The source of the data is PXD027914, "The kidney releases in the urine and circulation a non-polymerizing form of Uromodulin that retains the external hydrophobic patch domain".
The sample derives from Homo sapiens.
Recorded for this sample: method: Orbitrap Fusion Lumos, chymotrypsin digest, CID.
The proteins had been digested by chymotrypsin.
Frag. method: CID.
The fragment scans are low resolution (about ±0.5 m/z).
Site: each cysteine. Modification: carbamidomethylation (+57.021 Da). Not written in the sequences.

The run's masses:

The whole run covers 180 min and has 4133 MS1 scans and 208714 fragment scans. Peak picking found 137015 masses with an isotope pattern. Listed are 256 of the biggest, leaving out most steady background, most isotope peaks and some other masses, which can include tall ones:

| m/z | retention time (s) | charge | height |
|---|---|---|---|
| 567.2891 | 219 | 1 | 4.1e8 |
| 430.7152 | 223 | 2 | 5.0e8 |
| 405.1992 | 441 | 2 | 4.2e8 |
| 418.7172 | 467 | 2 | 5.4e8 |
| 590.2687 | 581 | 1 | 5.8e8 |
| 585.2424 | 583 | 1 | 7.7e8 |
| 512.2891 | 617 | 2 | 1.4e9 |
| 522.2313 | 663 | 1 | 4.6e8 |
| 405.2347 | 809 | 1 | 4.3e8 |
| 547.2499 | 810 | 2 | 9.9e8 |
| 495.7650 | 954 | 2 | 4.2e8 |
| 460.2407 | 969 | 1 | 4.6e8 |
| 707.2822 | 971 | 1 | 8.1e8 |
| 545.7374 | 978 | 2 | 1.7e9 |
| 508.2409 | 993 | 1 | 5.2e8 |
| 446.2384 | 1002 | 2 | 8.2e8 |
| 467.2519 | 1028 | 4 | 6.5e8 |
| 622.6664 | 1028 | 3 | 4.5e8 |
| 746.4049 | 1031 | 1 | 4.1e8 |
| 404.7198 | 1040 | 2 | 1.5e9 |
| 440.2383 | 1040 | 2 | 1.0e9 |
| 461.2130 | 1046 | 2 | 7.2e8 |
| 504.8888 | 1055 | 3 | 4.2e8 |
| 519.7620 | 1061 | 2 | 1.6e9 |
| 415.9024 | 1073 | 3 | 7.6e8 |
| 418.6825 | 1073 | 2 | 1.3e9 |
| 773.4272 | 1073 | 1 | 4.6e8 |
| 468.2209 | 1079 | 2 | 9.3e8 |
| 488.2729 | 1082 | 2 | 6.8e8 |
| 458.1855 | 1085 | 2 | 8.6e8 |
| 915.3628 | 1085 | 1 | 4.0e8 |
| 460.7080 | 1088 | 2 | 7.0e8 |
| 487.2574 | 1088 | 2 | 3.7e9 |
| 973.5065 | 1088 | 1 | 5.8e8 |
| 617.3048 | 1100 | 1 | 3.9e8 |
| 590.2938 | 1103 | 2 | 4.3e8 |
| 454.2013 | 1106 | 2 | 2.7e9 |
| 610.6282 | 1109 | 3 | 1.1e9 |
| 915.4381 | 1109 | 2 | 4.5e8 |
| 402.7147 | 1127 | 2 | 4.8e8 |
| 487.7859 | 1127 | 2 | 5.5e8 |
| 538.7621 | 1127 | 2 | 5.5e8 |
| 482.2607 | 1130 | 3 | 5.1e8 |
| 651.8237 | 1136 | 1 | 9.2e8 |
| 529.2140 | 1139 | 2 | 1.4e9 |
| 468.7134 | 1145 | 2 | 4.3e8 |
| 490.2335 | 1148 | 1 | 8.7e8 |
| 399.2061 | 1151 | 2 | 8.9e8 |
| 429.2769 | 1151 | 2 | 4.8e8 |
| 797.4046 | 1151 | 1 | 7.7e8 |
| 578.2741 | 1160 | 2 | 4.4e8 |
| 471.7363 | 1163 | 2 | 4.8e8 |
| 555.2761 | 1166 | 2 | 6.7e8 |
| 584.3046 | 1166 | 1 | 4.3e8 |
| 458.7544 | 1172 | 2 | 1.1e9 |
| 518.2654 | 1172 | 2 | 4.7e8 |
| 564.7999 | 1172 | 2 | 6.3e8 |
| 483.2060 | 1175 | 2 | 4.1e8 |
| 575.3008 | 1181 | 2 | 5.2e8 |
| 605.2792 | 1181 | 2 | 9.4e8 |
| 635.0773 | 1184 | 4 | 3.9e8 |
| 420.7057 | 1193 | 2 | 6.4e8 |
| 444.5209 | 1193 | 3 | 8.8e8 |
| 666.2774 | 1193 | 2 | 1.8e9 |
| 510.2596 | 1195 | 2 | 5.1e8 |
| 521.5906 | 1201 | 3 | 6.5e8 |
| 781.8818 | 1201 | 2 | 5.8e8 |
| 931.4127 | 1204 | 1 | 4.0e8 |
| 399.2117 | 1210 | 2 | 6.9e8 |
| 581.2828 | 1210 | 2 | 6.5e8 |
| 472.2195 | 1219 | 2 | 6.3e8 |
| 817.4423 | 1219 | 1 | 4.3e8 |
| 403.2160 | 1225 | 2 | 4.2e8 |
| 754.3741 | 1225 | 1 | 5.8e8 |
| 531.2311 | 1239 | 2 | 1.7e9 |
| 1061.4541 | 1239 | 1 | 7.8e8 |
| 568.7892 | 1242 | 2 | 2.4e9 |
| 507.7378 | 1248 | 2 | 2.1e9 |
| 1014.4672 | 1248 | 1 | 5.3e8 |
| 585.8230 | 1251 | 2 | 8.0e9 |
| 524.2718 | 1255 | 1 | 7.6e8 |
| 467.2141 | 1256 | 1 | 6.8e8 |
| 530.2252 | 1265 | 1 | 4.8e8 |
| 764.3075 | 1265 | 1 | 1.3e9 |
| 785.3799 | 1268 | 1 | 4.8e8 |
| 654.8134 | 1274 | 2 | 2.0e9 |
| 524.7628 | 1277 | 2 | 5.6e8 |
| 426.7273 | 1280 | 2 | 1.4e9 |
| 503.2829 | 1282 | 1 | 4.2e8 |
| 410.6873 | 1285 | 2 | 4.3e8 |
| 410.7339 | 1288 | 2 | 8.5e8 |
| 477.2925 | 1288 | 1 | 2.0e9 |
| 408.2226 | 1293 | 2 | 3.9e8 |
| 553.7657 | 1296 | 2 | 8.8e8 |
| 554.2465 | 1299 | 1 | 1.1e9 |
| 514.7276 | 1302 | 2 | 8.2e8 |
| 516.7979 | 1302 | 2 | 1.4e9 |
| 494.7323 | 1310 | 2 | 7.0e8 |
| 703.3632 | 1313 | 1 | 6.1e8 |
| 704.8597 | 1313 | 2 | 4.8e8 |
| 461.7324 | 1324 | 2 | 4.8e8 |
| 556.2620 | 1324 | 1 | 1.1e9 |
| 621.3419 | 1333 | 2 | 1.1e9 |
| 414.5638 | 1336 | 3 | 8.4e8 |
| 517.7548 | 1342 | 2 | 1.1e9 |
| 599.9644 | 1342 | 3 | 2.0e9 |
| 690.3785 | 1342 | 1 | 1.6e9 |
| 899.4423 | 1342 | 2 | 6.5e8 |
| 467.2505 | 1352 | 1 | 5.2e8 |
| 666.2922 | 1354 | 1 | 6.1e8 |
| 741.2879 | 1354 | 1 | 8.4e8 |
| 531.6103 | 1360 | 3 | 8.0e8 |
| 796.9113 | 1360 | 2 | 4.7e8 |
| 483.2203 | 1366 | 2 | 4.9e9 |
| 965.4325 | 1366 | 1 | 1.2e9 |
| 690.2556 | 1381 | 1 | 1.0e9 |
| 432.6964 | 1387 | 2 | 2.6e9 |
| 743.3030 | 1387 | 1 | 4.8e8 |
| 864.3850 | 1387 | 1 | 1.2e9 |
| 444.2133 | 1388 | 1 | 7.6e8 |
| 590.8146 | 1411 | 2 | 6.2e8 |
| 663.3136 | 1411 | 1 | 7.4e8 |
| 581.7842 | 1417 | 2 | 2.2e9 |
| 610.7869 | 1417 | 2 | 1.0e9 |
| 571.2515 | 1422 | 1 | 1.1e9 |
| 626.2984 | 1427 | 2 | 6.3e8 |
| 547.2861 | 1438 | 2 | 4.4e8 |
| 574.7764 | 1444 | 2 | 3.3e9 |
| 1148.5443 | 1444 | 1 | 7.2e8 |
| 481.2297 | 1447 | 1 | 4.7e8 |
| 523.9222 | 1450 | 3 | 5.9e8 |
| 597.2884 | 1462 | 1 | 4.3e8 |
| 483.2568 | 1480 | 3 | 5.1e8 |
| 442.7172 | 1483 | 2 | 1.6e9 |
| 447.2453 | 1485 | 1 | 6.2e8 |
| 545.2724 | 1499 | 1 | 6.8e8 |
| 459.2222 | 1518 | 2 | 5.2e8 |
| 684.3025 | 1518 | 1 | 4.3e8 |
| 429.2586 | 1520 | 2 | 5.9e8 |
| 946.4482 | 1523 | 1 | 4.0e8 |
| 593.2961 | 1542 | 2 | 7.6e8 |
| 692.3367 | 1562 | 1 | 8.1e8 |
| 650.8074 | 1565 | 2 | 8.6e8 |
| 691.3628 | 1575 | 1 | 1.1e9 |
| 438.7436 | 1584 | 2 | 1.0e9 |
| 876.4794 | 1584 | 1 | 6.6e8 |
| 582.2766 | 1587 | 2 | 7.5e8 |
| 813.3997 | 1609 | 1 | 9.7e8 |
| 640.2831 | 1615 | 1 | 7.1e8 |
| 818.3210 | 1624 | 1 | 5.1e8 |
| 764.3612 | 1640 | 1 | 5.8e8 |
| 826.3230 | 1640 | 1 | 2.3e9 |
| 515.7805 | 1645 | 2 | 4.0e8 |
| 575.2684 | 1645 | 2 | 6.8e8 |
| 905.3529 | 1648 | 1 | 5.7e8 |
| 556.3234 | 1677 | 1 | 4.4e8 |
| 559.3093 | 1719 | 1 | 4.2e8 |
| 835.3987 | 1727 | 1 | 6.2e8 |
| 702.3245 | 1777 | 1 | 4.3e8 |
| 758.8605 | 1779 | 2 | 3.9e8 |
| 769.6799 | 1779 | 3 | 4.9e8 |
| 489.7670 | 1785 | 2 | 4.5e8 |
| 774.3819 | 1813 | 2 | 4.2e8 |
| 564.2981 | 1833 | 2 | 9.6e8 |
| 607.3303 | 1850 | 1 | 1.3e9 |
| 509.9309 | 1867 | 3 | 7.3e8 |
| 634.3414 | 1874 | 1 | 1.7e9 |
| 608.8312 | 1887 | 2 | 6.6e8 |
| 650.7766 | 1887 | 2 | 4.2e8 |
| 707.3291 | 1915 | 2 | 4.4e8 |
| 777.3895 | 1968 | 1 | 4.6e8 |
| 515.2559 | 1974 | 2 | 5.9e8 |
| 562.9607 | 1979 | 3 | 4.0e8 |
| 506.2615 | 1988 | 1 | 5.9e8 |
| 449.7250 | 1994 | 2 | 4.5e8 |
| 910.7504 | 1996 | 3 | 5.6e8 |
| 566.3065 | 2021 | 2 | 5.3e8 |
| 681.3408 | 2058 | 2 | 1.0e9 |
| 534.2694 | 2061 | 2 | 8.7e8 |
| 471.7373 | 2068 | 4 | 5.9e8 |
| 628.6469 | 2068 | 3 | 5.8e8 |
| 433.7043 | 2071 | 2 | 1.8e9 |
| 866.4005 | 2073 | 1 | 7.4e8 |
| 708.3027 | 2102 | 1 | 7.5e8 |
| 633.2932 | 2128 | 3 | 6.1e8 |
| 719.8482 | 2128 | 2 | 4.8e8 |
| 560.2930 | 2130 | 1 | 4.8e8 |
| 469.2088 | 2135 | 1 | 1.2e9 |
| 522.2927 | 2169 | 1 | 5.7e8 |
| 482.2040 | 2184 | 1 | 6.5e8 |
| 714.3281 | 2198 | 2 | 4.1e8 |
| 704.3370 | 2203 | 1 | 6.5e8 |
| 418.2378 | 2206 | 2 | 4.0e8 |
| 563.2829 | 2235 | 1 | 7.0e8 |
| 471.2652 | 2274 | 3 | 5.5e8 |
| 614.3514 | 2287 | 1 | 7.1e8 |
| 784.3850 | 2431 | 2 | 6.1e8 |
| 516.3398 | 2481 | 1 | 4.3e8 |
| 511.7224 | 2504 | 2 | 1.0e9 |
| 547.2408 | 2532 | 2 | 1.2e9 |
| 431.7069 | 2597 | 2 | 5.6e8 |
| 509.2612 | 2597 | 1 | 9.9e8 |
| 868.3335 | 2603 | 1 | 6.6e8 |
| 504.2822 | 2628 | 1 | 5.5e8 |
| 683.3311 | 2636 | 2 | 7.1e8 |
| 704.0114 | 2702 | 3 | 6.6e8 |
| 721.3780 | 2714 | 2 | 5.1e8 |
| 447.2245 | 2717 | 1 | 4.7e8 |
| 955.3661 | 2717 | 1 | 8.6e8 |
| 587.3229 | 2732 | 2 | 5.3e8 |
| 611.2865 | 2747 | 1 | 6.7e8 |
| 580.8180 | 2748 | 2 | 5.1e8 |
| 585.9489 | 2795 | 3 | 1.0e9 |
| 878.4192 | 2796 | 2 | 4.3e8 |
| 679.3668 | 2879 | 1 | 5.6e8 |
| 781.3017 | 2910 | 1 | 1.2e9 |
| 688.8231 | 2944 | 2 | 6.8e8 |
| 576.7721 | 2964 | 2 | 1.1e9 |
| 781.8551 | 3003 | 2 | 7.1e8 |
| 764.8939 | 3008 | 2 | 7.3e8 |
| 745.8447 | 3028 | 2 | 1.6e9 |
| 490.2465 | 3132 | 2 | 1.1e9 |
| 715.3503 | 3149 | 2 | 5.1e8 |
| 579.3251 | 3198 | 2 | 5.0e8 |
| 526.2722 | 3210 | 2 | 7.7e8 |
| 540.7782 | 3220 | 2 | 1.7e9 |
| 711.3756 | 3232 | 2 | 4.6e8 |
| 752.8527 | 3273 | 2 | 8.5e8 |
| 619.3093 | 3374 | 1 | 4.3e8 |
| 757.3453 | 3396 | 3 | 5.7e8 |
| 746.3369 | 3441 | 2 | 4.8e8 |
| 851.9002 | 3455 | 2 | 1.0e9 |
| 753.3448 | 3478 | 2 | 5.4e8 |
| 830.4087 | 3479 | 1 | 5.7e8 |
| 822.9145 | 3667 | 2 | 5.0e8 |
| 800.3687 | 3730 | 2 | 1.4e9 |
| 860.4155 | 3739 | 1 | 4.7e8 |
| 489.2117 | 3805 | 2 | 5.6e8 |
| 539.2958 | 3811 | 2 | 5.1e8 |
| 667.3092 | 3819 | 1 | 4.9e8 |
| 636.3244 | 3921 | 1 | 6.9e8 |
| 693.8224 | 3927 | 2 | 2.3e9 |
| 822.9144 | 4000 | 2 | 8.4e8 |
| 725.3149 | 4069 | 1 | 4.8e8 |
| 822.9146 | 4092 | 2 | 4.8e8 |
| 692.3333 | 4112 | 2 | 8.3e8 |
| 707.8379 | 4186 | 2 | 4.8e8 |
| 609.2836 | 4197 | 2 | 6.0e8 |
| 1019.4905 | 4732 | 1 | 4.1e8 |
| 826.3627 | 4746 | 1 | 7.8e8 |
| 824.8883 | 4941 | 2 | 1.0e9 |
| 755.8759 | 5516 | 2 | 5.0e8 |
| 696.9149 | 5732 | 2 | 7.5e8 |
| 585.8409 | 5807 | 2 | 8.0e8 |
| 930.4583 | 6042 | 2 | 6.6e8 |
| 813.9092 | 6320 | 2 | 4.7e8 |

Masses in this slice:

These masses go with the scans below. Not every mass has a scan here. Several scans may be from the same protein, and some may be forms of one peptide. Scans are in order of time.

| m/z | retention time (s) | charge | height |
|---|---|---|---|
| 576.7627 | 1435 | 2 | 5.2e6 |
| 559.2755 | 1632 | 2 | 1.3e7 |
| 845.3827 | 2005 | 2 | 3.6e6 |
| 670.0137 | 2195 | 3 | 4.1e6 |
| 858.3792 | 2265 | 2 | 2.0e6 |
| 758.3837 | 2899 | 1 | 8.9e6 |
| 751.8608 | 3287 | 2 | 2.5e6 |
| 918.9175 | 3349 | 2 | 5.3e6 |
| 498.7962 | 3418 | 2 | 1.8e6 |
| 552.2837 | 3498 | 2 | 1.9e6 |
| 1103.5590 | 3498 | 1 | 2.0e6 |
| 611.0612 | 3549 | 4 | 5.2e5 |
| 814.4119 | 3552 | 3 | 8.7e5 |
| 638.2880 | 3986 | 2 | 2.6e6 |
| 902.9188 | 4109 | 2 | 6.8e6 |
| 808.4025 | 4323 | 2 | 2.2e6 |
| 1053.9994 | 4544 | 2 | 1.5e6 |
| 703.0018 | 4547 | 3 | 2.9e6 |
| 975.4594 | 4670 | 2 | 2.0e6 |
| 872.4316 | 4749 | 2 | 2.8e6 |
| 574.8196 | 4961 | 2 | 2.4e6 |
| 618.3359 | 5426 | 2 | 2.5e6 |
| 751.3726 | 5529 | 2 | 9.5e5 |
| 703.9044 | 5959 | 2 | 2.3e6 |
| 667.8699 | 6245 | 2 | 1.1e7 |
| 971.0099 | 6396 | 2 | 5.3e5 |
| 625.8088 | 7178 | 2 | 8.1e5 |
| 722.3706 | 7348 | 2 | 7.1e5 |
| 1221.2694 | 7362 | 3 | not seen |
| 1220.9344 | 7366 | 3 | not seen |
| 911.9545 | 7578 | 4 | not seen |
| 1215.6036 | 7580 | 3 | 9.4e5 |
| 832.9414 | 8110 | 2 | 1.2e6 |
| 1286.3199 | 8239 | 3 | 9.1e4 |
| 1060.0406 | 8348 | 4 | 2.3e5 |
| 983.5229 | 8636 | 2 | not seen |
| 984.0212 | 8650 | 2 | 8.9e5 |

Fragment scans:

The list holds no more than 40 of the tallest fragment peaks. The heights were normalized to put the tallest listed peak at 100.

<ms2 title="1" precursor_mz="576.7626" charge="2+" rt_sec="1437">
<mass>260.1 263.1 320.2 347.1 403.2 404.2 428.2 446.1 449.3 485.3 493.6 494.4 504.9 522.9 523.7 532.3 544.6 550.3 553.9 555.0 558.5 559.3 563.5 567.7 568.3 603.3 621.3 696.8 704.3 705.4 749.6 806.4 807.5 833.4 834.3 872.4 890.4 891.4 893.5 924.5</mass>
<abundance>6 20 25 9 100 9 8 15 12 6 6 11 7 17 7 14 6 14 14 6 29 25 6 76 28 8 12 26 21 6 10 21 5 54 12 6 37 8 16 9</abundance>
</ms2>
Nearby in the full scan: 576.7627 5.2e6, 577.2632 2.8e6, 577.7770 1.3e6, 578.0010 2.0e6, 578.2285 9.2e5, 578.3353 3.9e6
Proposed peptide: SGDSGKATEGPF (0.99)
Peak labels: parent-H2O++ 567.7, b9+ 833.4, b10+ 890.4, y3+ 320.2, y8+ 806.4, b8+ 704.3, y2+ 263.1, y9+ 893.5, y5+ 550.3, b6+ 532.3, y4+ 449.3, b9+ isotope 834.3, y6+ 621.3, b11++ 494.4, b5+ 404.2, b4+ 347.1, b10+ isotope 891.4, b7+ 603.3, y10++ 504.9, b3+ 260.1, b8+ isotope 705.4, b10-H2O+ 872.4, y8+ isotope 807.5

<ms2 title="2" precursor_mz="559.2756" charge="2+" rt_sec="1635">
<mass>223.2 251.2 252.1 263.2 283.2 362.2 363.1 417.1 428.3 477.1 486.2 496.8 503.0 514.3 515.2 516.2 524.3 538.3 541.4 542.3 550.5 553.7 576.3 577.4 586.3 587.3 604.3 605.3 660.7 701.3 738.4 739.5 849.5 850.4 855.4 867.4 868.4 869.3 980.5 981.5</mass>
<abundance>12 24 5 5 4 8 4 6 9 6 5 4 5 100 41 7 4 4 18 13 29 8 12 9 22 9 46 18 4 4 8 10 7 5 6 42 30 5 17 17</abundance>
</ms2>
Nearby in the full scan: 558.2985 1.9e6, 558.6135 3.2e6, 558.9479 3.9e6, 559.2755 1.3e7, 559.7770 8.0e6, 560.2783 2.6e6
Proposed peptide: HLESHPPGPF (0.99)
Peak labels: y5+ 514.3, b5+ 604.3, y8+ 867.4, y5+ isotope 515.2, y8+ isotope 868.4, parent-H2O++ 550.5, b2+ 251.2, b5-H2O+ 586.3, b5+ isotope 605.3, y9+ 980.5, a2+ 223.2, a5+ 576.3, b5-H2O+ isotope 587.3, b8++ 428.3, y7+ 738.4, b3-H2O+ 362.2, y8-H2O+ 849.5, y4+ 417.1, b8+ 855.4, y2+ 263.2, b6+ 701.3

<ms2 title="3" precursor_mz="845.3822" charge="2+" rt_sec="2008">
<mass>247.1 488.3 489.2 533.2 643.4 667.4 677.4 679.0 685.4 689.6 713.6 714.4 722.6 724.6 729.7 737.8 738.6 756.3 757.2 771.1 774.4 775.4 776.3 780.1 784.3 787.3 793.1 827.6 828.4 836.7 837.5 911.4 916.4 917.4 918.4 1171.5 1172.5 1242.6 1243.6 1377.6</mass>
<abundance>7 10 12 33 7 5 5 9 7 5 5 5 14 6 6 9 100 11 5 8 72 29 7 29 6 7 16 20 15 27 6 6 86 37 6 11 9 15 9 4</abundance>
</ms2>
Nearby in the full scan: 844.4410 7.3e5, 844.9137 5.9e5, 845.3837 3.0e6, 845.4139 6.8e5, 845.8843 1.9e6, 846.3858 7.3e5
Proposed peptide: LEASDRDEPGTANSDL (0.99)
Peak labels: b8+ 916.4, y8+ 774.4, b8+ isotope 917.4, b15++ or y15-H2O++ 780.1, y8+ isotope 775.4, parent-H2O++ 836.7, b12+ 1242.6, b14++ 722.6, b11+ 1171.5, y8-H2O+ 756.3, a5+ 488.3, b12+ isotope 1243.6, b13++ 679.0, b11+ isotope 1172.5, b7+ 787.3, y2+ 247.1, y14++ 724.6, y8-H2O+ isotope 757.2, y7+ 677.4

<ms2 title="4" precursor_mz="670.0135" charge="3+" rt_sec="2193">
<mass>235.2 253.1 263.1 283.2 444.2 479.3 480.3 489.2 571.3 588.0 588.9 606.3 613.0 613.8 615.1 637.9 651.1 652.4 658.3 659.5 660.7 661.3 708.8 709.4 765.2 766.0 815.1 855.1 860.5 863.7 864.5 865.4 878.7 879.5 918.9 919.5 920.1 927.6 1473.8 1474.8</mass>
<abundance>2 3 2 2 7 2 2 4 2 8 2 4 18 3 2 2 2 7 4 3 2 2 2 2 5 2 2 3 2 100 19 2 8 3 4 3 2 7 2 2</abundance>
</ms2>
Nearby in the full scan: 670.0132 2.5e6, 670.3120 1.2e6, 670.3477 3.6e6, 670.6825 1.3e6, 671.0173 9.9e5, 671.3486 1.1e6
Proposed peptide: GPQPVLVHVKDENDQVPH (0.99)
Peak labels: y15++ 863.7, b16++ 878.7, y2+ 253.1, y6+ 709.4, y12++ 708.8, b5+ 479.3, b3+ 283.2

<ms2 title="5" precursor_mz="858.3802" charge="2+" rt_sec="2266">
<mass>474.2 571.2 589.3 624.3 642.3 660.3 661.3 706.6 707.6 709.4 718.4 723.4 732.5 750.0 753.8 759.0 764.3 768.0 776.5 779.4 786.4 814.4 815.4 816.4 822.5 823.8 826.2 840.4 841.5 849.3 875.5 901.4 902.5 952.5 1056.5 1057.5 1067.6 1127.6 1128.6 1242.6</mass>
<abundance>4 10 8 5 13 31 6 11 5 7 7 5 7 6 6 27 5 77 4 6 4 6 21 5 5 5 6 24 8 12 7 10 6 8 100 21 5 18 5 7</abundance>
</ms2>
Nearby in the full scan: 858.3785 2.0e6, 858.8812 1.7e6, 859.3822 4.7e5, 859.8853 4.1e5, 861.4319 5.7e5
Proposed peptide: SAEDADAPGSPNSHVVY (0.99)
Peak labels: y10+ 1056.5, b16++ 768.0, b7+ 660.3, b16-H2O++ 759.0, y10+ isotope 1057.5, y7+ 815.4, y11+ 1127.6, b7-H2O+ 642.3, parent-H2O++ 849.3, b10+ 901.4, b6-H2O+ 571.2, b6+ 589.3, y12+ 1242.6, y6+ 718.4, b9+ 814.4, y15++ 779.4, b7+ isotope 661.3, y11+ isotope 1128.6, y7+ isotope 816.4, b5+ 474.2, a9+ 786.4

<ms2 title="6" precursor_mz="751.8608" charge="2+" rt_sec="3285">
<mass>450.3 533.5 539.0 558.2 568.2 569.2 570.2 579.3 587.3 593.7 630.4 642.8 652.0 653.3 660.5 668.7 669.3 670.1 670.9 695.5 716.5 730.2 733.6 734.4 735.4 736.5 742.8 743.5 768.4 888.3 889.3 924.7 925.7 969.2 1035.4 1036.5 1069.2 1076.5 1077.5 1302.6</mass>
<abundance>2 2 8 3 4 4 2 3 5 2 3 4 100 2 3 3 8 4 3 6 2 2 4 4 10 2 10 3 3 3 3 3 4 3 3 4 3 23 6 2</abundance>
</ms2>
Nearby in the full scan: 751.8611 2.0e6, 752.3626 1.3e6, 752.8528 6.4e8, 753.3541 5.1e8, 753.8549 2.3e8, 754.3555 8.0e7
Proposed peptide: LSPEPEDGVEGRAF (0.99)
Peak labels: y12++ 652.0, y10+ 1076.5, parent-H2O++ 742.8, y7+ 735.4, b13++ 669.3, y10++ 539.0, y13++ 695.5, y10+ isotope 1077.5, b10-H2O+ 1035.4, b7+ 768.4, y5+ 579.3, y7+ isotope 736.5, y4+ 450.3, y12+ 1302.6, b6+ 653.3

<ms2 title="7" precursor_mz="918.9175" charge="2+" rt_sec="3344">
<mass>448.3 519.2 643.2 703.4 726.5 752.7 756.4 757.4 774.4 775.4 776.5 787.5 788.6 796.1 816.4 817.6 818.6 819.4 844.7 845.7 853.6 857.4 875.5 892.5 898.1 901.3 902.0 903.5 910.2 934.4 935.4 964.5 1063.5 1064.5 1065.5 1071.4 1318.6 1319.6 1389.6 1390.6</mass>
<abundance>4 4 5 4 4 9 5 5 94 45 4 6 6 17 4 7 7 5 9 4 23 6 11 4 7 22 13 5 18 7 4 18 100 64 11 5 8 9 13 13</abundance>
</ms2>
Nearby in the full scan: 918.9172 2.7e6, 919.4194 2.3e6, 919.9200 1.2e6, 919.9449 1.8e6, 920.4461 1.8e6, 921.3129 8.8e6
Relative to scan 3, this peptide measures about 147.07 Da heavier. Recurring here: that scan's y8+. Moved by the same mass, divided by the ion's charge: scan 3's b7+ to 934.4 (b8+ here), b8+ to 1063.5 (b9+ here), b11+ to 1318.6 (b12+ here), b12+ to 1389.6 (b13+ here), b13++ to 752.7 (b14++ here).
Proposed peptide: FLEASDRDEPGTANSDL (0.99)
Peak labels: b9+ 1063.5, y8+ 774.4, b9+ isotope 1064.5, y8+ isotope 775.4, b16++ 853.6, parent-H2O++ 910.2, b15++ 796.1, b13+ isotope 1390.6, b13+ 1389.6, b14++ 752.7, b12+ 1318.6, b8+ 934.4, y9+ 903.5, y8-NH3+ 757.4, b7+ 819.4, y8-H2O+ 756.4, y4+ 448.3, y5+ 519.2, b8+ isotope 935.4

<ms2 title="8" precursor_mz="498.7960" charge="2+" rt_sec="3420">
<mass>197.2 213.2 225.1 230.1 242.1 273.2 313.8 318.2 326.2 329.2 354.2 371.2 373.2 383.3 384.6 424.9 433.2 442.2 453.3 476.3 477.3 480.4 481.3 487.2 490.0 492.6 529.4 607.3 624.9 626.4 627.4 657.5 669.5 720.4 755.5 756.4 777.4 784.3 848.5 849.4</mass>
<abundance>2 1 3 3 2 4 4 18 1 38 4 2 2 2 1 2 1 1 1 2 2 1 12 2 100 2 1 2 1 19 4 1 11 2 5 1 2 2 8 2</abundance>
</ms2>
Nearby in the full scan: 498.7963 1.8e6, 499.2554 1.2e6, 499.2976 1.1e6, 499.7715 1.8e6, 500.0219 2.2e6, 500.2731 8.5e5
Proposed peptide: QLEPRLGAL (0.99)
Peak labels: parent-H2O++ 490.0, y6+ 626.4, b8-NH3+ 848.5, y7+ 755.5, y6+ isotope 627.4, b3-NH3+ 354.2, y6++ 313.8, b2-NH3+ 225.1, b7-NH3+ 777.4, b5-NH3+ 607.3, b8-NH3+ isotope 849.4, y7+ isotope 756.4

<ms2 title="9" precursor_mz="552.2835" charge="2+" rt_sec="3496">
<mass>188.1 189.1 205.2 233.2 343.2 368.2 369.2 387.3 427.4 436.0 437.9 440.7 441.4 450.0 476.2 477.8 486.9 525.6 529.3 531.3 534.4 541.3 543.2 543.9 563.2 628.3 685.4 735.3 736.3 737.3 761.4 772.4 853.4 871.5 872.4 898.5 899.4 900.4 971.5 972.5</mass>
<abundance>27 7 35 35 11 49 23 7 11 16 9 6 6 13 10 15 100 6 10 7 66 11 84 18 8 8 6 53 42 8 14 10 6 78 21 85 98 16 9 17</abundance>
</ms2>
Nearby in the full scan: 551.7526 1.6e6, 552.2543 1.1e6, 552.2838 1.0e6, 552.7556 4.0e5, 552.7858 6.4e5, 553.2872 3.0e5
Proposed peptide: QVDPTSGSVTL (0.99)
Peak labels: parent-H2O++ 543.2, b9+ 871.5, y2+ 233.2, b9+ isotope 872.4, b10+ 972.5, y8+ 761.4, b5+ 541.3, b3+ 343.2, y5+ 476.2, b8+ 772.4, b6+ 628.3, y6+ 563.2, b7+ 685.4, b9-H2O+ 853.4

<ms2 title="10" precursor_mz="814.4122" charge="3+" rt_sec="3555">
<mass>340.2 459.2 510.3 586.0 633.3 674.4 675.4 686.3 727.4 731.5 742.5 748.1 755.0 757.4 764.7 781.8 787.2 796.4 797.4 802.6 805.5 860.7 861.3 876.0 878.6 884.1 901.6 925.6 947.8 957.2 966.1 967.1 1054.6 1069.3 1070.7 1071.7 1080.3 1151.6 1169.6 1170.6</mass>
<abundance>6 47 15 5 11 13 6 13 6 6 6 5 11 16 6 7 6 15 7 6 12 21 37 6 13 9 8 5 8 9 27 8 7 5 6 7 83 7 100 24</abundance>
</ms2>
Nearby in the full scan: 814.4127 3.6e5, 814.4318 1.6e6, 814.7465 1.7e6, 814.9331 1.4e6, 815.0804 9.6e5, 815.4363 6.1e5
Against scan 4, this peptide measures about 433.20 Da heavier. The peaks in common include scan 4's b16++. Moved by the same mass, divided by the ion's charge: scan 4's y2+ to 686.3 (y6+ here), y12++ to 925.6 (y16++ here), y15++ to 1080.3 (y19++ here).
Proposed peptide: GPQPVLVHVKDENDQVPHFSQA (0.90)
Peak labels: y19++ 1080.3, b14+++ 510.3, b16++ 878.6, y6+ 686.3, b7-NH3+ 674.4, y15++ 876.0, b7-NH3+ isotope 675.4, b19++ 1069.3, y16++ 925.6

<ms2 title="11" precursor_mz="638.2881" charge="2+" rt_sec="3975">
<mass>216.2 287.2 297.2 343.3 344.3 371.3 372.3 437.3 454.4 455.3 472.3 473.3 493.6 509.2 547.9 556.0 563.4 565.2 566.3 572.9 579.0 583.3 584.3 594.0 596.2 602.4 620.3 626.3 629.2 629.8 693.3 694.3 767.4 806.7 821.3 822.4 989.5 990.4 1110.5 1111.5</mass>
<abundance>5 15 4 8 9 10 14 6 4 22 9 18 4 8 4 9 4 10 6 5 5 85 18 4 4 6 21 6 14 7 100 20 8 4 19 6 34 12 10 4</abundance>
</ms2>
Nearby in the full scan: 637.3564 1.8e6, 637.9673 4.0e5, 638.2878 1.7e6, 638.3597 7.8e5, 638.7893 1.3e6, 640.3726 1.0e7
Proposed peptide: SQAPAQPSPDMF (0.99)
Peak labels: y6+ 693.3, b6+ 583.3, y9+ 989.5, b5+ 455.3, y6+ isotope 694.3, y7+ 821.3, b6+ isotope 584.3, b3+ 287.2, parent-H2O++ 629.2, y9+ isotope 990.4, b11+ 1110.5, b8+ 767.4, y4+ 509.2, y7+ isotope 822.4, b5-H2O+ 437.3, b2+ 216.2, y2+ 297.2, b11+ isotope 1111.5, y5+ 596.2

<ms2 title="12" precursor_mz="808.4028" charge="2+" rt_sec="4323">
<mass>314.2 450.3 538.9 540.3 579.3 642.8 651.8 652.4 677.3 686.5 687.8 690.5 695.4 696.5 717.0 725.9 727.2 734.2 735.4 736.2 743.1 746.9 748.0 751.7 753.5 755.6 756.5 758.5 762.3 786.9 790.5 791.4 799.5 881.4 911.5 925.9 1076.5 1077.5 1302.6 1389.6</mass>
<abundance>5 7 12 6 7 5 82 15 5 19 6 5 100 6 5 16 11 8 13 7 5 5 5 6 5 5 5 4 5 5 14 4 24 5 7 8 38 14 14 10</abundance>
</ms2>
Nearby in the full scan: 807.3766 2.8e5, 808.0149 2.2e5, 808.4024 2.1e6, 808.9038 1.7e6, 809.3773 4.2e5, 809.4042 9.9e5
Relative to scan 6, this peptide measures about 113.08 Da heavier. Shared peaks include scan 6's y4+, y5+, y7+, y10+, y10++, y12+, y12++ and y13++. Shifted by that mass, divided by the ion's charge: that scan's b7+ to 881.4 (b8+ here), b13++ to 725.9 (b14++ here).
Proposed peptide: LLSPEPEDGVEGRAF (0.99)
Peak labels: y13++ 695.4, y12++ 651.8, y10+ 1076.5, parent-H2O++ 799.5, y13-H2O++ 686.5, b14++ 725.9, y12+ 1302.6, y10+ isotope 1077.5, y7+ 735.4, y10++ 538.9, y13+ 1389.6, y5+ 579.3, y4+ 450.3, y7+ isotope 736.2, b5+ 540.3, b13++ 690.5, y14-H2O++ 743.1, b8+ 881.4, y12-H2O++ 642.8, b3+ 314.2

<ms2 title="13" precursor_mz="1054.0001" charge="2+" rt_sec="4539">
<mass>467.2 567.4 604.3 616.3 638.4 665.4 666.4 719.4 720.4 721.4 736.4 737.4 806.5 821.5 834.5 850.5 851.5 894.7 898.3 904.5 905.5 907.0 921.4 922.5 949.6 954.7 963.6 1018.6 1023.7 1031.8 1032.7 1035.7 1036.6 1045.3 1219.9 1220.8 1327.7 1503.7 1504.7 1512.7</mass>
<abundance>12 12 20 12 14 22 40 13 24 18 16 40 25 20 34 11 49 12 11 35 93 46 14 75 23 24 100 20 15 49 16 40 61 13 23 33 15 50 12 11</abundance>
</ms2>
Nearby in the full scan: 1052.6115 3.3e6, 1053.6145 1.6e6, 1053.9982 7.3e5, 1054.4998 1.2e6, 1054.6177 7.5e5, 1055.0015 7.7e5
Proposed peptide: HLESHPPGPFEVNAEGNLY (0.90)
Peak labels: b18++ 963.6, y14+ 1503.7, b17++ 907.0, y6+ 666.4, b5+ 604.3, b12+ 1327.7, parent-H2O++ 1045.3, b4+ 467.2, y14+ isotope 1504.7, b14+ 1512.7

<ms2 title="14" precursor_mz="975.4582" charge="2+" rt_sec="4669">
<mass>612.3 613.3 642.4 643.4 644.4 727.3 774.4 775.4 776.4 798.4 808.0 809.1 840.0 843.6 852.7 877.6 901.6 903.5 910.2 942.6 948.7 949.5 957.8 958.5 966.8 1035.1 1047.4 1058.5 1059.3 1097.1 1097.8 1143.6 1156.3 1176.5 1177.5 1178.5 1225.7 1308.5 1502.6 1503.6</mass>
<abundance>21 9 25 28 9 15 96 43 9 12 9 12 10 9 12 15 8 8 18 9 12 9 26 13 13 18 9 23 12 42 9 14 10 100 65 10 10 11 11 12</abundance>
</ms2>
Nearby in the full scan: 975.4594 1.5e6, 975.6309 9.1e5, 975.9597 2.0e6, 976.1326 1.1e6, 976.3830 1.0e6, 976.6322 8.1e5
Against scan 7, the neutral mass is about 113.08 Da heavier. Recurring here: that scan's y8+ and y9+. Shifted by that mass: that scan's b8+ to 1047.4 (b9+ here), b9+ to 1176.5 (b10+ here), b13+ to 1502.6 (b14+ here).
Proposed peptide: LFLEASDRDEPGTANSDL (0.90)
Peak labels: b10+ 1176.5, y8+ 774.4, b10+ isotope 1177.5, y8+ isotope 775.4, b6-H2O+ 643.4, parent-H2O++ 966.8, b14+ isotope 1503.6, b14+ 1502.6, b6-H2O+ isotope 644.4, b9+ 1047.4, y9+ 903.5

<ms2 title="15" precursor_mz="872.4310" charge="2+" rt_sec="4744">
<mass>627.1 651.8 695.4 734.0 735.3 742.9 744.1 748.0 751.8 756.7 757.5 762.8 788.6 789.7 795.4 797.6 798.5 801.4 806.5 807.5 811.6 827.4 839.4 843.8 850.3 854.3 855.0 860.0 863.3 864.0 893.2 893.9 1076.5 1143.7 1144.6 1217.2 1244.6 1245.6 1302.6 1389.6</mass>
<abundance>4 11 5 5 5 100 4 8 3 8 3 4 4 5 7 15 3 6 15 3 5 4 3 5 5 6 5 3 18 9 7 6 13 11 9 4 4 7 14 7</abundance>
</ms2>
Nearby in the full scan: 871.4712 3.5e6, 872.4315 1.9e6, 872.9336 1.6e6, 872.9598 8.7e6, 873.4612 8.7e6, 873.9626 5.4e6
Compared with scan 12, this peptide measures about 128.06 Da heavier. Shared peaks include scan 12's y10+, y12+, y12++, y13+ and y13++.
Proposed peptide: QLLSPEPEDGVEGRAF (0.90)
Peak labels: y14-H2O++ 742.9, parent-H2O++ 863.3, y12+ 1302.6, y10+ 1076.5, y12++ 651.8, y13+ 1389.6, y13++ 695.4, y8+ 850.3, y14++ 751.8

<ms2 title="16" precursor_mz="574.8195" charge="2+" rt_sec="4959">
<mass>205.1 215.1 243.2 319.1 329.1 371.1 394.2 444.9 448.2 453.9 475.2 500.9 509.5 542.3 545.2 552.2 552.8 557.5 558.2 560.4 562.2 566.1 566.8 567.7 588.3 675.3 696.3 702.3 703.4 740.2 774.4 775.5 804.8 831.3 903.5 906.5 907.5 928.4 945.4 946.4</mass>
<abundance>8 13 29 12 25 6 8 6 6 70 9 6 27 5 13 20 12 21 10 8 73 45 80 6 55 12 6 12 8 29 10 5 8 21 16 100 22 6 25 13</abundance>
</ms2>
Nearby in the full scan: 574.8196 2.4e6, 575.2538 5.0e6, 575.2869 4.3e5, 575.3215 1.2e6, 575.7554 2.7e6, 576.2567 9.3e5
Proposed peptide: LEPIHLAENL (0.99)
Peak labels: y8+ 906.5, parent-NH3++ 566.8, y8++ 453.9, parent-H2O++ 566.1, b2+ 243.2, b9++ or y9-H2O++ 509.5, y8+ isotope 907.5, b8+ 903.5, a2+ 215.1, b7+ 774.4, y6+ 696.3, y8-H2O++ 444.9, y5-NH3+ 542.3, b7+ isotope 775.5

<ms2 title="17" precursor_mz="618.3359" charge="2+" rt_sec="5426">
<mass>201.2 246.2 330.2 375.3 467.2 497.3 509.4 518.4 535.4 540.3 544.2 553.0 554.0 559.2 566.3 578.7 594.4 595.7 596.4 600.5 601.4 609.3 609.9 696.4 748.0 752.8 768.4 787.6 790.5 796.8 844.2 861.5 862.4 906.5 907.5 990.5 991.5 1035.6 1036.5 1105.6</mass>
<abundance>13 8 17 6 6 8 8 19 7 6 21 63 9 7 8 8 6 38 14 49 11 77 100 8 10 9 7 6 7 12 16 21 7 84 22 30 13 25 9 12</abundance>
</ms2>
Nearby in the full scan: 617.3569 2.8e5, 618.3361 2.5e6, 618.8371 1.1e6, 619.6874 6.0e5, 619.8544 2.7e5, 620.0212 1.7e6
Relative to scan 16, this peptide measures about 87.03 Da heavier. Shared peaks include that scan's y6+ and y8+. Shifted by that mass: that scan's b2+ to 330.2 (b3+ here), b7+ to 861.5 (b8+ here), b8+ to 990.5 (b9+ here).
Proposed peptide: SLEPIHLAENL (0.99)
Peak labels: y8+ 906.5, parent-H2O++ 609.3, b10++ 553.0, b9+ 990.5, y9+ 1035.6, y8+ isotope 907.5, b8+ 861.5, y9++ 518.4, b3+ 330.2, b2+ 201.2, b9+ isotope 991.5, y9+ isotope 1036.5, y6+ 696.4, y2+ 246.2, y9-H2O++ 509.4, b8+ isotope 862.4, y5+ 559.2, b7+ 790.5, y3+ 375.3, b5+ 540.3

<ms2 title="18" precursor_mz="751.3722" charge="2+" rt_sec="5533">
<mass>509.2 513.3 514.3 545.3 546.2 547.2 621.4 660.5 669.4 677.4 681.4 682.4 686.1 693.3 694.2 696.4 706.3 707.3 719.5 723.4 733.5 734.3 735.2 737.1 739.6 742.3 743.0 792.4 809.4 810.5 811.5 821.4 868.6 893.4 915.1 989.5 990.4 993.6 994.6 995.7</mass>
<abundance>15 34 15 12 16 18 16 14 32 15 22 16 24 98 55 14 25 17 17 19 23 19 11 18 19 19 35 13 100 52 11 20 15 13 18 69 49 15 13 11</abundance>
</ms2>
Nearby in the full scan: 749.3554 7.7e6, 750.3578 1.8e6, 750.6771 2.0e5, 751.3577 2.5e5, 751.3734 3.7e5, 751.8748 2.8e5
Against scan 11, this peptide measures about 226.17 Da heavier. The peaks in common include that scan's y4+, y6+, y7+ and y9+. Shifted by that mass: that scan's b3+ to 513.3 (b5+ here), b5+ to 681.4 (b7+ here), b6+ to 809.4 (b8+ here), b8+ to 993.6 (b10+ here).
Proposed peptide: ILSQAPAQPSPDMF (0.90)
Peak labels: b8+ 809.4, y6+ 693.3, y9+ 989.5, y6+ isotope 694.2, b8+ isotope 810.5, y9+ isotope 990.4, b5+ 513.3, b7+ 681.4, y7+ 821.4, parent-H2O++ 742.3, y4+ 509.2, b10+ 993.6, b5+ isotope 514.3

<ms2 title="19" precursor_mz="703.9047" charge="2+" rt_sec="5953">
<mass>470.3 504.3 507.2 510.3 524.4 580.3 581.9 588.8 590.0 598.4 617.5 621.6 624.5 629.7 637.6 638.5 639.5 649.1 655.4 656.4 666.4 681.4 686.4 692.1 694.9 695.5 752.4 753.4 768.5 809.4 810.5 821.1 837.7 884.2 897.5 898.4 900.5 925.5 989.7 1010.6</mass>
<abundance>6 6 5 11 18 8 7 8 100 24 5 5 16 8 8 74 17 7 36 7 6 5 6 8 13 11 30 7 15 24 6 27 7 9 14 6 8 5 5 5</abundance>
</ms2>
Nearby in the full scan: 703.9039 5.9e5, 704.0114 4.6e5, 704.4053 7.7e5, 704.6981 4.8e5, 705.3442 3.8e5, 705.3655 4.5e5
Proposed peptide: LDPALELGPRNVL (0.99)
Peak labels: y11++ 590.0, b12++ or y12-H2O++ 638.5, y6+ 655.4, b7+ 752.4, y5+ 598.4, b8+ 809.4, y7+ 768.5, y8+ 897.5, parent-H2O++ 694.9, b5+ 510.3, y6+ isotope 656.4, b7+ isotope 753.4, y8+ isotope 898.4, b8+ isotope 810.5, y9+ 1010.6

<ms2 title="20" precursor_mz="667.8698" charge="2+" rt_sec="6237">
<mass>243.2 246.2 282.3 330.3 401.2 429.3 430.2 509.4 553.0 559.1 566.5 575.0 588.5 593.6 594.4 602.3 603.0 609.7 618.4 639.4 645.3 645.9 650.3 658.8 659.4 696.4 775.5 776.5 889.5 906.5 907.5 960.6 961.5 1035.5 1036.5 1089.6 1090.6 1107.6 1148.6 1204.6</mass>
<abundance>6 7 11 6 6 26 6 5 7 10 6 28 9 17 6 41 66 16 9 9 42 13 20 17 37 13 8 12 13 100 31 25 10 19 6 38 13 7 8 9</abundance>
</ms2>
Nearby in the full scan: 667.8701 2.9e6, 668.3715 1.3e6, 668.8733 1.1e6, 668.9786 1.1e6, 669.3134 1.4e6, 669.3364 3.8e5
Compared with scan 17, the neutral mass is about 99.07 Da heavier. The peaks in common include that scan's y2+, y6+, y8+ and y9+. Shifted by that mass: scan 17's b3+ to 429.3 (b4+ here), b5+ to 639.4 (b6+ here), b7+ to 889.5 (b8+ here), b8+ to 960.6 (b9+ here), b9+ to 1089.6 (b10+ here).
Proposed peptide: VSLEPIHLAENL (0.99)
Peak labels: y8+ 906.5, b11++ 602.3, b10+ 1089.6, y8+ isotope 907.5, y10++ 575.0, b4+ 429.3, b9+ 960.6, y9+ 1035.5, parent-H2O++ 658.8, b10+ isotope 1090.6, b8+ 889.5, y6+ 696.4, b7+ 776.5, b3-H2O+ 282.3, b9+ isotope 961.5, b6+ 639.4, y11++ 618.4, y10+ 1148.6, y2+ 246.2, y9+ isotope 1036.5, a4+ 401.2, b4+ isotope 430.2, y9-H2O++ 509.4

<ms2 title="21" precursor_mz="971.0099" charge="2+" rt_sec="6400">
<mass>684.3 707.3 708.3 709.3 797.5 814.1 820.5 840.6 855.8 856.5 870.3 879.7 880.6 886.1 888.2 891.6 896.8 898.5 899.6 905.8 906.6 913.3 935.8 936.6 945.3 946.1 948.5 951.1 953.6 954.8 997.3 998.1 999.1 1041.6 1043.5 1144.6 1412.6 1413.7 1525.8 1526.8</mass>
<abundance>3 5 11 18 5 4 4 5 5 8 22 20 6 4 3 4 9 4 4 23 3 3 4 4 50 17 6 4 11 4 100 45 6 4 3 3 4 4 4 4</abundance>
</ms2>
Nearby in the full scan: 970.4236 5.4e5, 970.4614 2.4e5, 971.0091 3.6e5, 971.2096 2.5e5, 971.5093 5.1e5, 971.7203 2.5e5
Proposed peptide: MAPREVLTGNDEVIGQVL (0.90)
Peak labels: y17++ or b17++ 905.8, y16++ 870.3, y17-H2O++ or b17-H2O++ 896.8, b7+ 797.5, b14+ isotope 1526.8, b8+ 898.5, b14+ 1525.8, b13+ 1412.6, a10+ 1041.6, b13+ isotope 1413.7, y11+ 1144.6, b6+ 684.3, y10+ 1043.5

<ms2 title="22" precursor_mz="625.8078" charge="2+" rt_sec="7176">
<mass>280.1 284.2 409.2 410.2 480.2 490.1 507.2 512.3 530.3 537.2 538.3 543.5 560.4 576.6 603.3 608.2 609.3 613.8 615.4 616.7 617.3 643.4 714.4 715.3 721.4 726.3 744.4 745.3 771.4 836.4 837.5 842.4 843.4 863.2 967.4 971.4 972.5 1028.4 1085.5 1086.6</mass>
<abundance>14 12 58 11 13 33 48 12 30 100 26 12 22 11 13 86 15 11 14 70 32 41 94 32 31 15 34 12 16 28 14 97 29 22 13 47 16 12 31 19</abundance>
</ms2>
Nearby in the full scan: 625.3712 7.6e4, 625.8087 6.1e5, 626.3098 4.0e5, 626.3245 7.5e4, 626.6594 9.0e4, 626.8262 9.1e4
Proposed peptide: VLAMDLAGAEGGF (0.99)
Peak labels: y6+ 537.2, b9+ 842.4, b7+ 714.4, y7+ 608.2, parent-H2O++ 616.7, y4+ 409.2, b10+ 971.4, b6+ 643.4, b7+ isotope 715.3, y8+ 721.4, b12+ 1085.5, b5+ 530.3, b9+ isotope 843.4, y9+ 836.4, y6+ isotope 538.3, b12+ isotope 1086.6, b10+ isotope 972.5, b8+ 771.4, y7+ isotope 609.3, y9+ isotope 837.5, y3+ 280.1, a6+ 615.4, y5+ 480.2, y10+ 967.4, b11+ 1028.4, b5-H2O+ 512.3, b3+ 284.2, y4+ isotope 410.2

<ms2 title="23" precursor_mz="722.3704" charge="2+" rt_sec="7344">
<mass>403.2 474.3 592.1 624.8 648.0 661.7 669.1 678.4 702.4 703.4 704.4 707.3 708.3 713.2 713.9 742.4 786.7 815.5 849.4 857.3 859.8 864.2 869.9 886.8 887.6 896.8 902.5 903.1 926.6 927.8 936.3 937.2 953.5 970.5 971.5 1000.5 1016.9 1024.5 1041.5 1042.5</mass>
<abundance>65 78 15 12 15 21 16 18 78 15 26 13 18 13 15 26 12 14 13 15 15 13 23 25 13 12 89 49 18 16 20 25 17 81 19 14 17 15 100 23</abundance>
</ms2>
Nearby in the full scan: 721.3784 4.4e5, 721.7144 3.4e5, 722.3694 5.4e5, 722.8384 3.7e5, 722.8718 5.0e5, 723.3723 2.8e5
Proposed peptide: SNLENALDLAPSSL (0.99)
Peak labels: b10+ 1041.5, b9+ 970.5, y5+ 474.3, y7+ 702.4, y4+ 403.2, b7+ 742.4, b10+ isotope 1042.5, b9+ isotope 971.5, b9-NH3+ 953.5, y7+ isotope 703.4, b10-NH3+ 1024.5, b8+ 857.3, y10+ 1000.5, y8+ 815.5

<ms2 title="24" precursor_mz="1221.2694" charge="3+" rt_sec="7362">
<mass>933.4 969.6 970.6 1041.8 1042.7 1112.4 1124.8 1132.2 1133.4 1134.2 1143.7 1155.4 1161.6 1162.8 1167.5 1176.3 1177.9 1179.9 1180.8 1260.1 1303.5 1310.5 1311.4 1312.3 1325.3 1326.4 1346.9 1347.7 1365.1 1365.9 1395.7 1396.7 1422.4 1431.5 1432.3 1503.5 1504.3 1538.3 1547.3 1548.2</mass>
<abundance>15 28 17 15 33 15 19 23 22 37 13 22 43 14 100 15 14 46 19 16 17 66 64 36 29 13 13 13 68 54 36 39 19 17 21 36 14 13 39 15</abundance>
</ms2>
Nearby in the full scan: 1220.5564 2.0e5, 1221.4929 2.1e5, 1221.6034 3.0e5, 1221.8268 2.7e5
Proposed peptide: VM(ox)DENDNVPICPPRDPTVSIPELSPPGTEVTRL as its M+1 isotope (0.60)
Peak labels: y25++ 1365.1, y22++ 1179.9, y13+ isotope 1396.7, y13+ 1395.7, y9+ 969.6, y9+ isotope 970.6, b11+ 1303.5, y23++ 1260.1, b8+ or b16++ 933.4, b10+ 1143.7, b24++ 1346.9

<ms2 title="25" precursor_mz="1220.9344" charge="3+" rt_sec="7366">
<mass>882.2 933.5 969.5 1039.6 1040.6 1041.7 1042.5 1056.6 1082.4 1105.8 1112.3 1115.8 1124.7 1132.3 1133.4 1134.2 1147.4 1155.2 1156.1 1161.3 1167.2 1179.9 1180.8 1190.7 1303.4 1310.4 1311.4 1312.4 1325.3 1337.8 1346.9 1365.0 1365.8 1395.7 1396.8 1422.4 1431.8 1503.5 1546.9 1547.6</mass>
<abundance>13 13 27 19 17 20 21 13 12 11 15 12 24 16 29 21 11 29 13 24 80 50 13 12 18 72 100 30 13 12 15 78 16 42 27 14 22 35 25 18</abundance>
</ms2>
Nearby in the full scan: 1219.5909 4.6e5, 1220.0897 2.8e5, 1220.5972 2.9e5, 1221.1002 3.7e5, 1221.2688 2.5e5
Proposed peptide: VM(ox)DENDNVPICPPRDPTVSIPELSPPGTEVTRL (0.60)
Peak labels: y25++ 1365.0, y22++ 1179.9, y13+ 1395.7, y9+ 969.5, y13+ isotope 1396.8, b20-H2O++ 1124.7, y10-NH3+ 1039.6, b23++ or b11+ 1303.4, b24++ 1346.9, b8+ or b16++ 933.5, y10+ 1056.6, b24-H2O++ 1337.8

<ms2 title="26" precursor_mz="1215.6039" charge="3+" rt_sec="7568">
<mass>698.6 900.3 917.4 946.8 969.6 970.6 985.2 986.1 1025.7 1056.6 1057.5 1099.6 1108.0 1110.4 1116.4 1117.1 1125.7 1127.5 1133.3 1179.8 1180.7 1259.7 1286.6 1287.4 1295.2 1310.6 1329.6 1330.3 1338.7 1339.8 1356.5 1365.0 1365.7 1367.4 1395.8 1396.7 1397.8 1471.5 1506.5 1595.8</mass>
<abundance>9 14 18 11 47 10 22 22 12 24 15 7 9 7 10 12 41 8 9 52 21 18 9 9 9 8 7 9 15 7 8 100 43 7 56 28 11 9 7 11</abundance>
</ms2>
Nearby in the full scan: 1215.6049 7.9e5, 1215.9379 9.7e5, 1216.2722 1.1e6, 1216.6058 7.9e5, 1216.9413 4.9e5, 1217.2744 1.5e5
Proposed peptide: VMDENDNVPICPPRDPTVSIPELSPPGTEVTRL (0.90)
Peak labels: y25++ 1365.0, y13+ 1395.8, y22++ 1179.8, y9+ 969.6, b20++ 1125.7, y13+ isotope 1396.7, y10+ 1056.6, y23++ 1259.7, b8+ 917.4, y10+ isotope 1057.5, b24++ 1338.7, b8-NH3+ 900.3, b18++ 1025.7, y15+ 1595.8, y18++ 946.8, y9+ isotope 970.6, b20-H2O++ 1116.4, b11+ 1287.4, y13++ 698.6, b23++ 1295.2, b23-NH3++ or b23-H2O++ 1286.6, y27++ 1471.5, b10+ 1127.5, b24-H2O++ 1329.6, a10+ 1099.6, b10-NH3+ 1110.4, b12-NH3+ 1367.4

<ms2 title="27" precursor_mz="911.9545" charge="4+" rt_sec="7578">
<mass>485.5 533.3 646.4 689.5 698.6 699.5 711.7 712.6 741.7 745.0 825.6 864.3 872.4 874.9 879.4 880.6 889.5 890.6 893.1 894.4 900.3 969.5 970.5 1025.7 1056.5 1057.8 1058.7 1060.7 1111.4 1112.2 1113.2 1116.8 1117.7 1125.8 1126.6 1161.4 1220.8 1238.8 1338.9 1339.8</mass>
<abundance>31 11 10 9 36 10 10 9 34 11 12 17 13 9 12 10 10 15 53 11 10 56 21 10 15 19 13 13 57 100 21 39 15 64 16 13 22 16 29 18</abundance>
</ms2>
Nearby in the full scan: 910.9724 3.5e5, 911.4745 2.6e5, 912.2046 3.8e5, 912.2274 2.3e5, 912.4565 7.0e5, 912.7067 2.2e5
The same neutral mass as scan 26, at another charge and at about the same time. The peaks in common include that scan's b18++, b20++, b24++, y9+, y10+ and y13++.
Proposed peptide: VMDENDNVPICPPRDPTVSIPELSPPGTEVTRL (0.60)
Peak labels: b20++ 1125.8, y9+ 969.5, b20-H2O++ 1116.8, y13++ 698.6, y9++ 485.5, b24++ 1338.9, y9+ isotope 970.5, y29+++ 1057.8, b22++ 1238.8, y10+ 1056.5, y8+ 872.4, b8-NH3+ 900.3, b18++ 1025.7

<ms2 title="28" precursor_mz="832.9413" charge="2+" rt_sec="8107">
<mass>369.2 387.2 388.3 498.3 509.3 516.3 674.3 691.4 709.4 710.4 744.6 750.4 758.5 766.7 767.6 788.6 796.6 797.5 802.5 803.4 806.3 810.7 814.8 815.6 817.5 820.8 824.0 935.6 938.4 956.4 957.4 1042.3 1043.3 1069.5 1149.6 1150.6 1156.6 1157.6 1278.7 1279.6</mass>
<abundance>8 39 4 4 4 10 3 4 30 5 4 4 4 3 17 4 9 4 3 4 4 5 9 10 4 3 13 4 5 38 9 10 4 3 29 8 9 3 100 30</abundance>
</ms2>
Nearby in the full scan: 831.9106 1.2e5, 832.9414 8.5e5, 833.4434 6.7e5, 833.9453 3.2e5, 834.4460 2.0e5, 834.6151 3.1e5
Proposed peptide: QIGPISLPEDVEPGTL (0.90)
Peak labels: b12+ 1278.7, y4+ 387.2, y9+ 956.4, b12+ isotope 1279.6, b7+ 709.4, b11+ 1149.6, parent-H2O++ 824.0, y5+ 516.3, y9+ isotope 957.4, y11+ 1156.6, y4-H2O+ 369.2, b11+ isotope 1150.6, b7+ isotope 710.4, y9-H2O+ 938.4, b9+ 935.6, b7-H2O+ 691.4, b5+ 509.3, y4+ isotope 388.3, y5-H2O+ 498.3, y10+ 1069.5, y11+ isotope 1157.6

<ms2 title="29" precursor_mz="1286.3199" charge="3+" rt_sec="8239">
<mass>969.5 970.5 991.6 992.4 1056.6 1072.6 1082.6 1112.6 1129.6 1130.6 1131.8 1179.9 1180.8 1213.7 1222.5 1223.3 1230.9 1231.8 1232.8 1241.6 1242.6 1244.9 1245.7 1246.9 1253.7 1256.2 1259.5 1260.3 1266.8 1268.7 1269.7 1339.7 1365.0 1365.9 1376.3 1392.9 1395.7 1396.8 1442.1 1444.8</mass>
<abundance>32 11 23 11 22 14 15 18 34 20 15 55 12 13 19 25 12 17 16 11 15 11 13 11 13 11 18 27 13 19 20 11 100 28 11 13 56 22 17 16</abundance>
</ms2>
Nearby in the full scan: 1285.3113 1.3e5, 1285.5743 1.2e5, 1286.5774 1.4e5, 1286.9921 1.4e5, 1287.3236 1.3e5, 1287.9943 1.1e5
Against scan 26, this peptide measures about 212.15 Da heavier. The peaks in common include that scan's y9+, y10+, y13+, y22++ and y25++. Moved by the same mass, divided by the ion's charge: scan 26's b8+ to 1129.6 (b10+ here), b10+ to 1339.7 (b12+ here), b20++ to 1231.8 (b22++ here), b24++ to 1444.8 (b26++ here).
Proposed peptide: VLVMDENDNVPICPPRDPTVSIPELSPPGTEVTRL (0.60)
Peak labels: y25++ 1365.0, y13+ 1395.7, y22++ 1179.9, b10+ 1129.6, y9+ 969.5, y13+ isotope 1396.8, y10+ 1056.6, b10+ isotope 1130.6, b22++ 1231.8, b26++ 1444.8, y9+ isotope 970.5, b12+ 1339.7

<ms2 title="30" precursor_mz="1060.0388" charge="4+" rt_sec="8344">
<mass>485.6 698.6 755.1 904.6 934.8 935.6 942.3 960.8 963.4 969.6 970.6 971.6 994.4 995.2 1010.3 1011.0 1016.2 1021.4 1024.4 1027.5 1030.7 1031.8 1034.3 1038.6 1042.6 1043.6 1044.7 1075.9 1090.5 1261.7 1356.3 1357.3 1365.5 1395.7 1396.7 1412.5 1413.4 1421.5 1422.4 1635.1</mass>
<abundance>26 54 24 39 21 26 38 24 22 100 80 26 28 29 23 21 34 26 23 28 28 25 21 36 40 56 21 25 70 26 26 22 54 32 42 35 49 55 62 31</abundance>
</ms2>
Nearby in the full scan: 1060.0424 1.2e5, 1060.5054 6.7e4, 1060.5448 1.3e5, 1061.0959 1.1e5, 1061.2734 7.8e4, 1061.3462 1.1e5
Proposed peptide: ELHVLVMDENDNVPICPPRDPTVSIPELSPPGTEVTRL as its M+1 isotope (0.40) / ELHVLVMDENDN(deam)VPICPPRDPTVSIPELSPPGTEVTRL (0.10) / ELHVLVMDEN(deam)DNVPICPPRDPTVSIPELSPPGTEVTRL (0.10)
Deamidation and a 13C precursor both add about 1 Da.
Peak labels, taking the likeliest candidate: y9+ 969.6, b25++ 1421.5, y13++ 698.6, b25-H2O++ 1412.5, y13+ 1395.7, y9++ 485.6, b13++ or y14++ 755.1

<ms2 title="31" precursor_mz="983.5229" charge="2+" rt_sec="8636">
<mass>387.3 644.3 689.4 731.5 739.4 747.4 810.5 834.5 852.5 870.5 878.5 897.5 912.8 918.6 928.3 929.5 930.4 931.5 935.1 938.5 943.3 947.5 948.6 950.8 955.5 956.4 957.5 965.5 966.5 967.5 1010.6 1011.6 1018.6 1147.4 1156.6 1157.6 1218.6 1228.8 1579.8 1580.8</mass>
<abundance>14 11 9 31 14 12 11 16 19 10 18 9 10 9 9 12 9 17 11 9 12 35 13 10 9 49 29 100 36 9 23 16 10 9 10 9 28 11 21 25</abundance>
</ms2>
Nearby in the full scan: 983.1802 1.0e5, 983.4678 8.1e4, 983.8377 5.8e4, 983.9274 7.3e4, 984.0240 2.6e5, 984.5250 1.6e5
Compared with scan 28, the neutral mass is about 301.16 Da heavier. Recurring here: that scan's y4+, y9+ and y11+. Shifted by that mass: that scan's b5+ to 810.5 (b8+ here), b7+ to 1010.6 (b10+ here), b12+ to 1579.8 (b15+ here).
Proposed peptide: ITSQIGPISLPEDVEPGTL (0.60)
Peak labels: y9+ 956.4, y9+ isotope 957.5, b12-H2O+ 1218.6, b15+ isotope 1580.8, b10+ 1010.6, b15+ 1579.8, b10+ isotope 1011.6, y4+ 387.3, b8+ 810.5, y11+ 1156.6, b9+ 897.5, y11+ isotope 1157.6, y9-H2O+ 938.5

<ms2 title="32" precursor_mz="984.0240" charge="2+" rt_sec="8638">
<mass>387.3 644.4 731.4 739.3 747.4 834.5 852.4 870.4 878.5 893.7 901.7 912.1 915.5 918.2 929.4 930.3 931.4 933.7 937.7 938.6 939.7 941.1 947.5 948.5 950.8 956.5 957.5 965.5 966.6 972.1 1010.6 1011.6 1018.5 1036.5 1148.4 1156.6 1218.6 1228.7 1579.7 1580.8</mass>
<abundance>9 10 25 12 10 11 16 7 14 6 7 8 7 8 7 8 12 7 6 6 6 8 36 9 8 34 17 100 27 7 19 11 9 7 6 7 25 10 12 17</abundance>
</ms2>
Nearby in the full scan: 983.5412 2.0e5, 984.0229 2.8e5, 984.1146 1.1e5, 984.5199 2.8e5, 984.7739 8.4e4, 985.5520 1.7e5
Proposed peptide: ITSQIGPISLPEDVEPGTL as its M+1 isotope (0.60)
Peak labels: y9+ 956.5, b12-H2O+ 1218.6, b10+ 1010.6, y9+ isotope 957.5, b15+ 1579.7, b10+ isotope 1011.6, y4+ 387.3, y11+ 1156.6

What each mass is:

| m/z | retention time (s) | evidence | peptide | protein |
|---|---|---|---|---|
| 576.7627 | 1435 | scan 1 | SGDSGKATEGPF | CDH16 |
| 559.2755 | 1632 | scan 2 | HLESHPPGPF | CDH16 |
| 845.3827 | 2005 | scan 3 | LEASDRDEPGTANSDL | CDH16 |
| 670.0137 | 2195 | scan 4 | GPQPVLVHVKDENDQVPH | CDH16 |
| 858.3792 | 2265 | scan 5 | SAEDADAPGSPNSHVVY | CDH16 |
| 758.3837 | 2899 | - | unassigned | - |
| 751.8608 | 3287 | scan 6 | LSPEPEDGVEGRAF | CDH16 |
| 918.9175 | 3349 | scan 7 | FLEASDRDEPGTANSDL | CDH16 |
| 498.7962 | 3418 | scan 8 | QLEPRLGAL | CDH16 |
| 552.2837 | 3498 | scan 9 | QVDPTSGSVTL | CDH16 |
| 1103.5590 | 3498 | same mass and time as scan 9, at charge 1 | QVDPTSGSVTL | CDH16 |
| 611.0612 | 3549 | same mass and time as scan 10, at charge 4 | GPQPVLVHVKDENDQVPHFSQA | CDH16 |
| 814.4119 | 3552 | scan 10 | GPQPVLVHVKDENDQVPHFSQA | CDH16 |
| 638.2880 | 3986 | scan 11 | SQAPAQPSPDMF | CDH16 |
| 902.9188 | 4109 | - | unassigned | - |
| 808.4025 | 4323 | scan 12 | LLSPEPEDGVEGRAF | CDH16 |
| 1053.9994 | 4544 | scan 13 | HLESHPPGPFEVNAEGNLY | CDH16 |
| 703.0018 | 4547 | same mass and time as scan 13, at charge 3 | HLESHPPGPFEVNAEGNLY | CDH16 |
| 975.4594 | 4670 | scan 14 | LFLEASDRDEPGTANSDL | CDH16 |
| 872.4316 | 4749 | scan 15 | QLLSPEPEDGVEGRAF | CDH16 |
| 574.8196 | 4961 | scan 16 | LEPIHLAENL | CDH16 |
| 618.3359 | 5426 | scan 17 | SLEPIHLAENL | CDH16 |
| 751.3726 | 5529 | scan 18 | ILSQAPAQPSPDMF | CDH16 |
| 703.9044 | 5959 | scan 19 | LDPALELGPRNVL | ATP6AP1 |
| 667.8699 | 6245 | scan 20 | VSLEPIHLAENL | CDH16 |
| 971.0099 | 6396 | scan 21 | MAPREVLTGNDEVIGQVL | ATP6AP1 |
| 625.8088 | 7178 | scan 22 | VLAMDLAGAEGGF | CDH16 |
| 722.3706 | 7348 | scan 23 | SNLENALDLAPSSL | ATP6AP1 |
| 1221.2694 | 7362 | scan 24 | VM(ox)DENDNVPICPPRDPTVSIPELSPPGTEVTRL as its M+1 isotope (uncertain) | CDH16, if the peptide is right |
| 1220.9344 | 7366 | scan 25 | VM(ox)DENDNVPICPPRDPTVSIPELSPPGTEVTRL (uncertain) | CDH16, if the peptide is right |
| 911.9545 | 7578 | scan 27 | VMDENDNVPICPPRDPTVSIPELSPPGTEVTRL (uncertain) | CDH16, if the peptide is right |
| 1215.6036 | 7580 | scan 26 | VMDENDNVPICPPRDPTVSIPELSPPGTEVTRL | CDH16 |
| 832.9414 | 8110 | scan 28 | QIGPISLPEDVEPGTL | CDH16 |
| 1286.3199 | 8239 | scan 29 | VLVMDENDNVPICPPRDPTVSIPELSPPGTEVTRL (uncertain) | CDH16, if the peptide is right |
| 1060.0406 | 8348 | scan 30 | ELHVLVMDENDNVPICPPRDPTVSIPELSPPGTEVTRL as its M+1 isotope (only a guess) | CDH16, if the peptide is right |
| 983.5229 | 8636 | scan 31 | ITSQIGPISLPEDVEPGTL (uncertain) | CDH16, if the peptide is right |
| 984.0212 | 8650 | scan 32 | ITSQIGPISLPEDVEPGTL as its M+1 isotope (uncertain) | CDH16, if the peptide is right |

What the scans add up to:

- Scans 1, 2, 3, 4, 5, 6, 7, 8, 9, 10, 11, 12, 13, 14, 15, 16, 17, 18, 20, 22, 26 and 28: 22 peptides of Cadherin-16 (CDH16, O75309). These scans cover residues 58-69, 108-129, 146-163, 167-189, 239-250, 271-289, 326-402, 417-429 and 453-468 of its 829 residues. Scans 24, 25, 27, 29, 30, 31 and 32 may belong here too.
- Scans 19, 21 and 23: 3 peptides of V-type proton ATPase subunit S1 (ATP6AP1, Q15904). These scans cover residues 78-90, 118-131 and 190-207 of its 470 residues.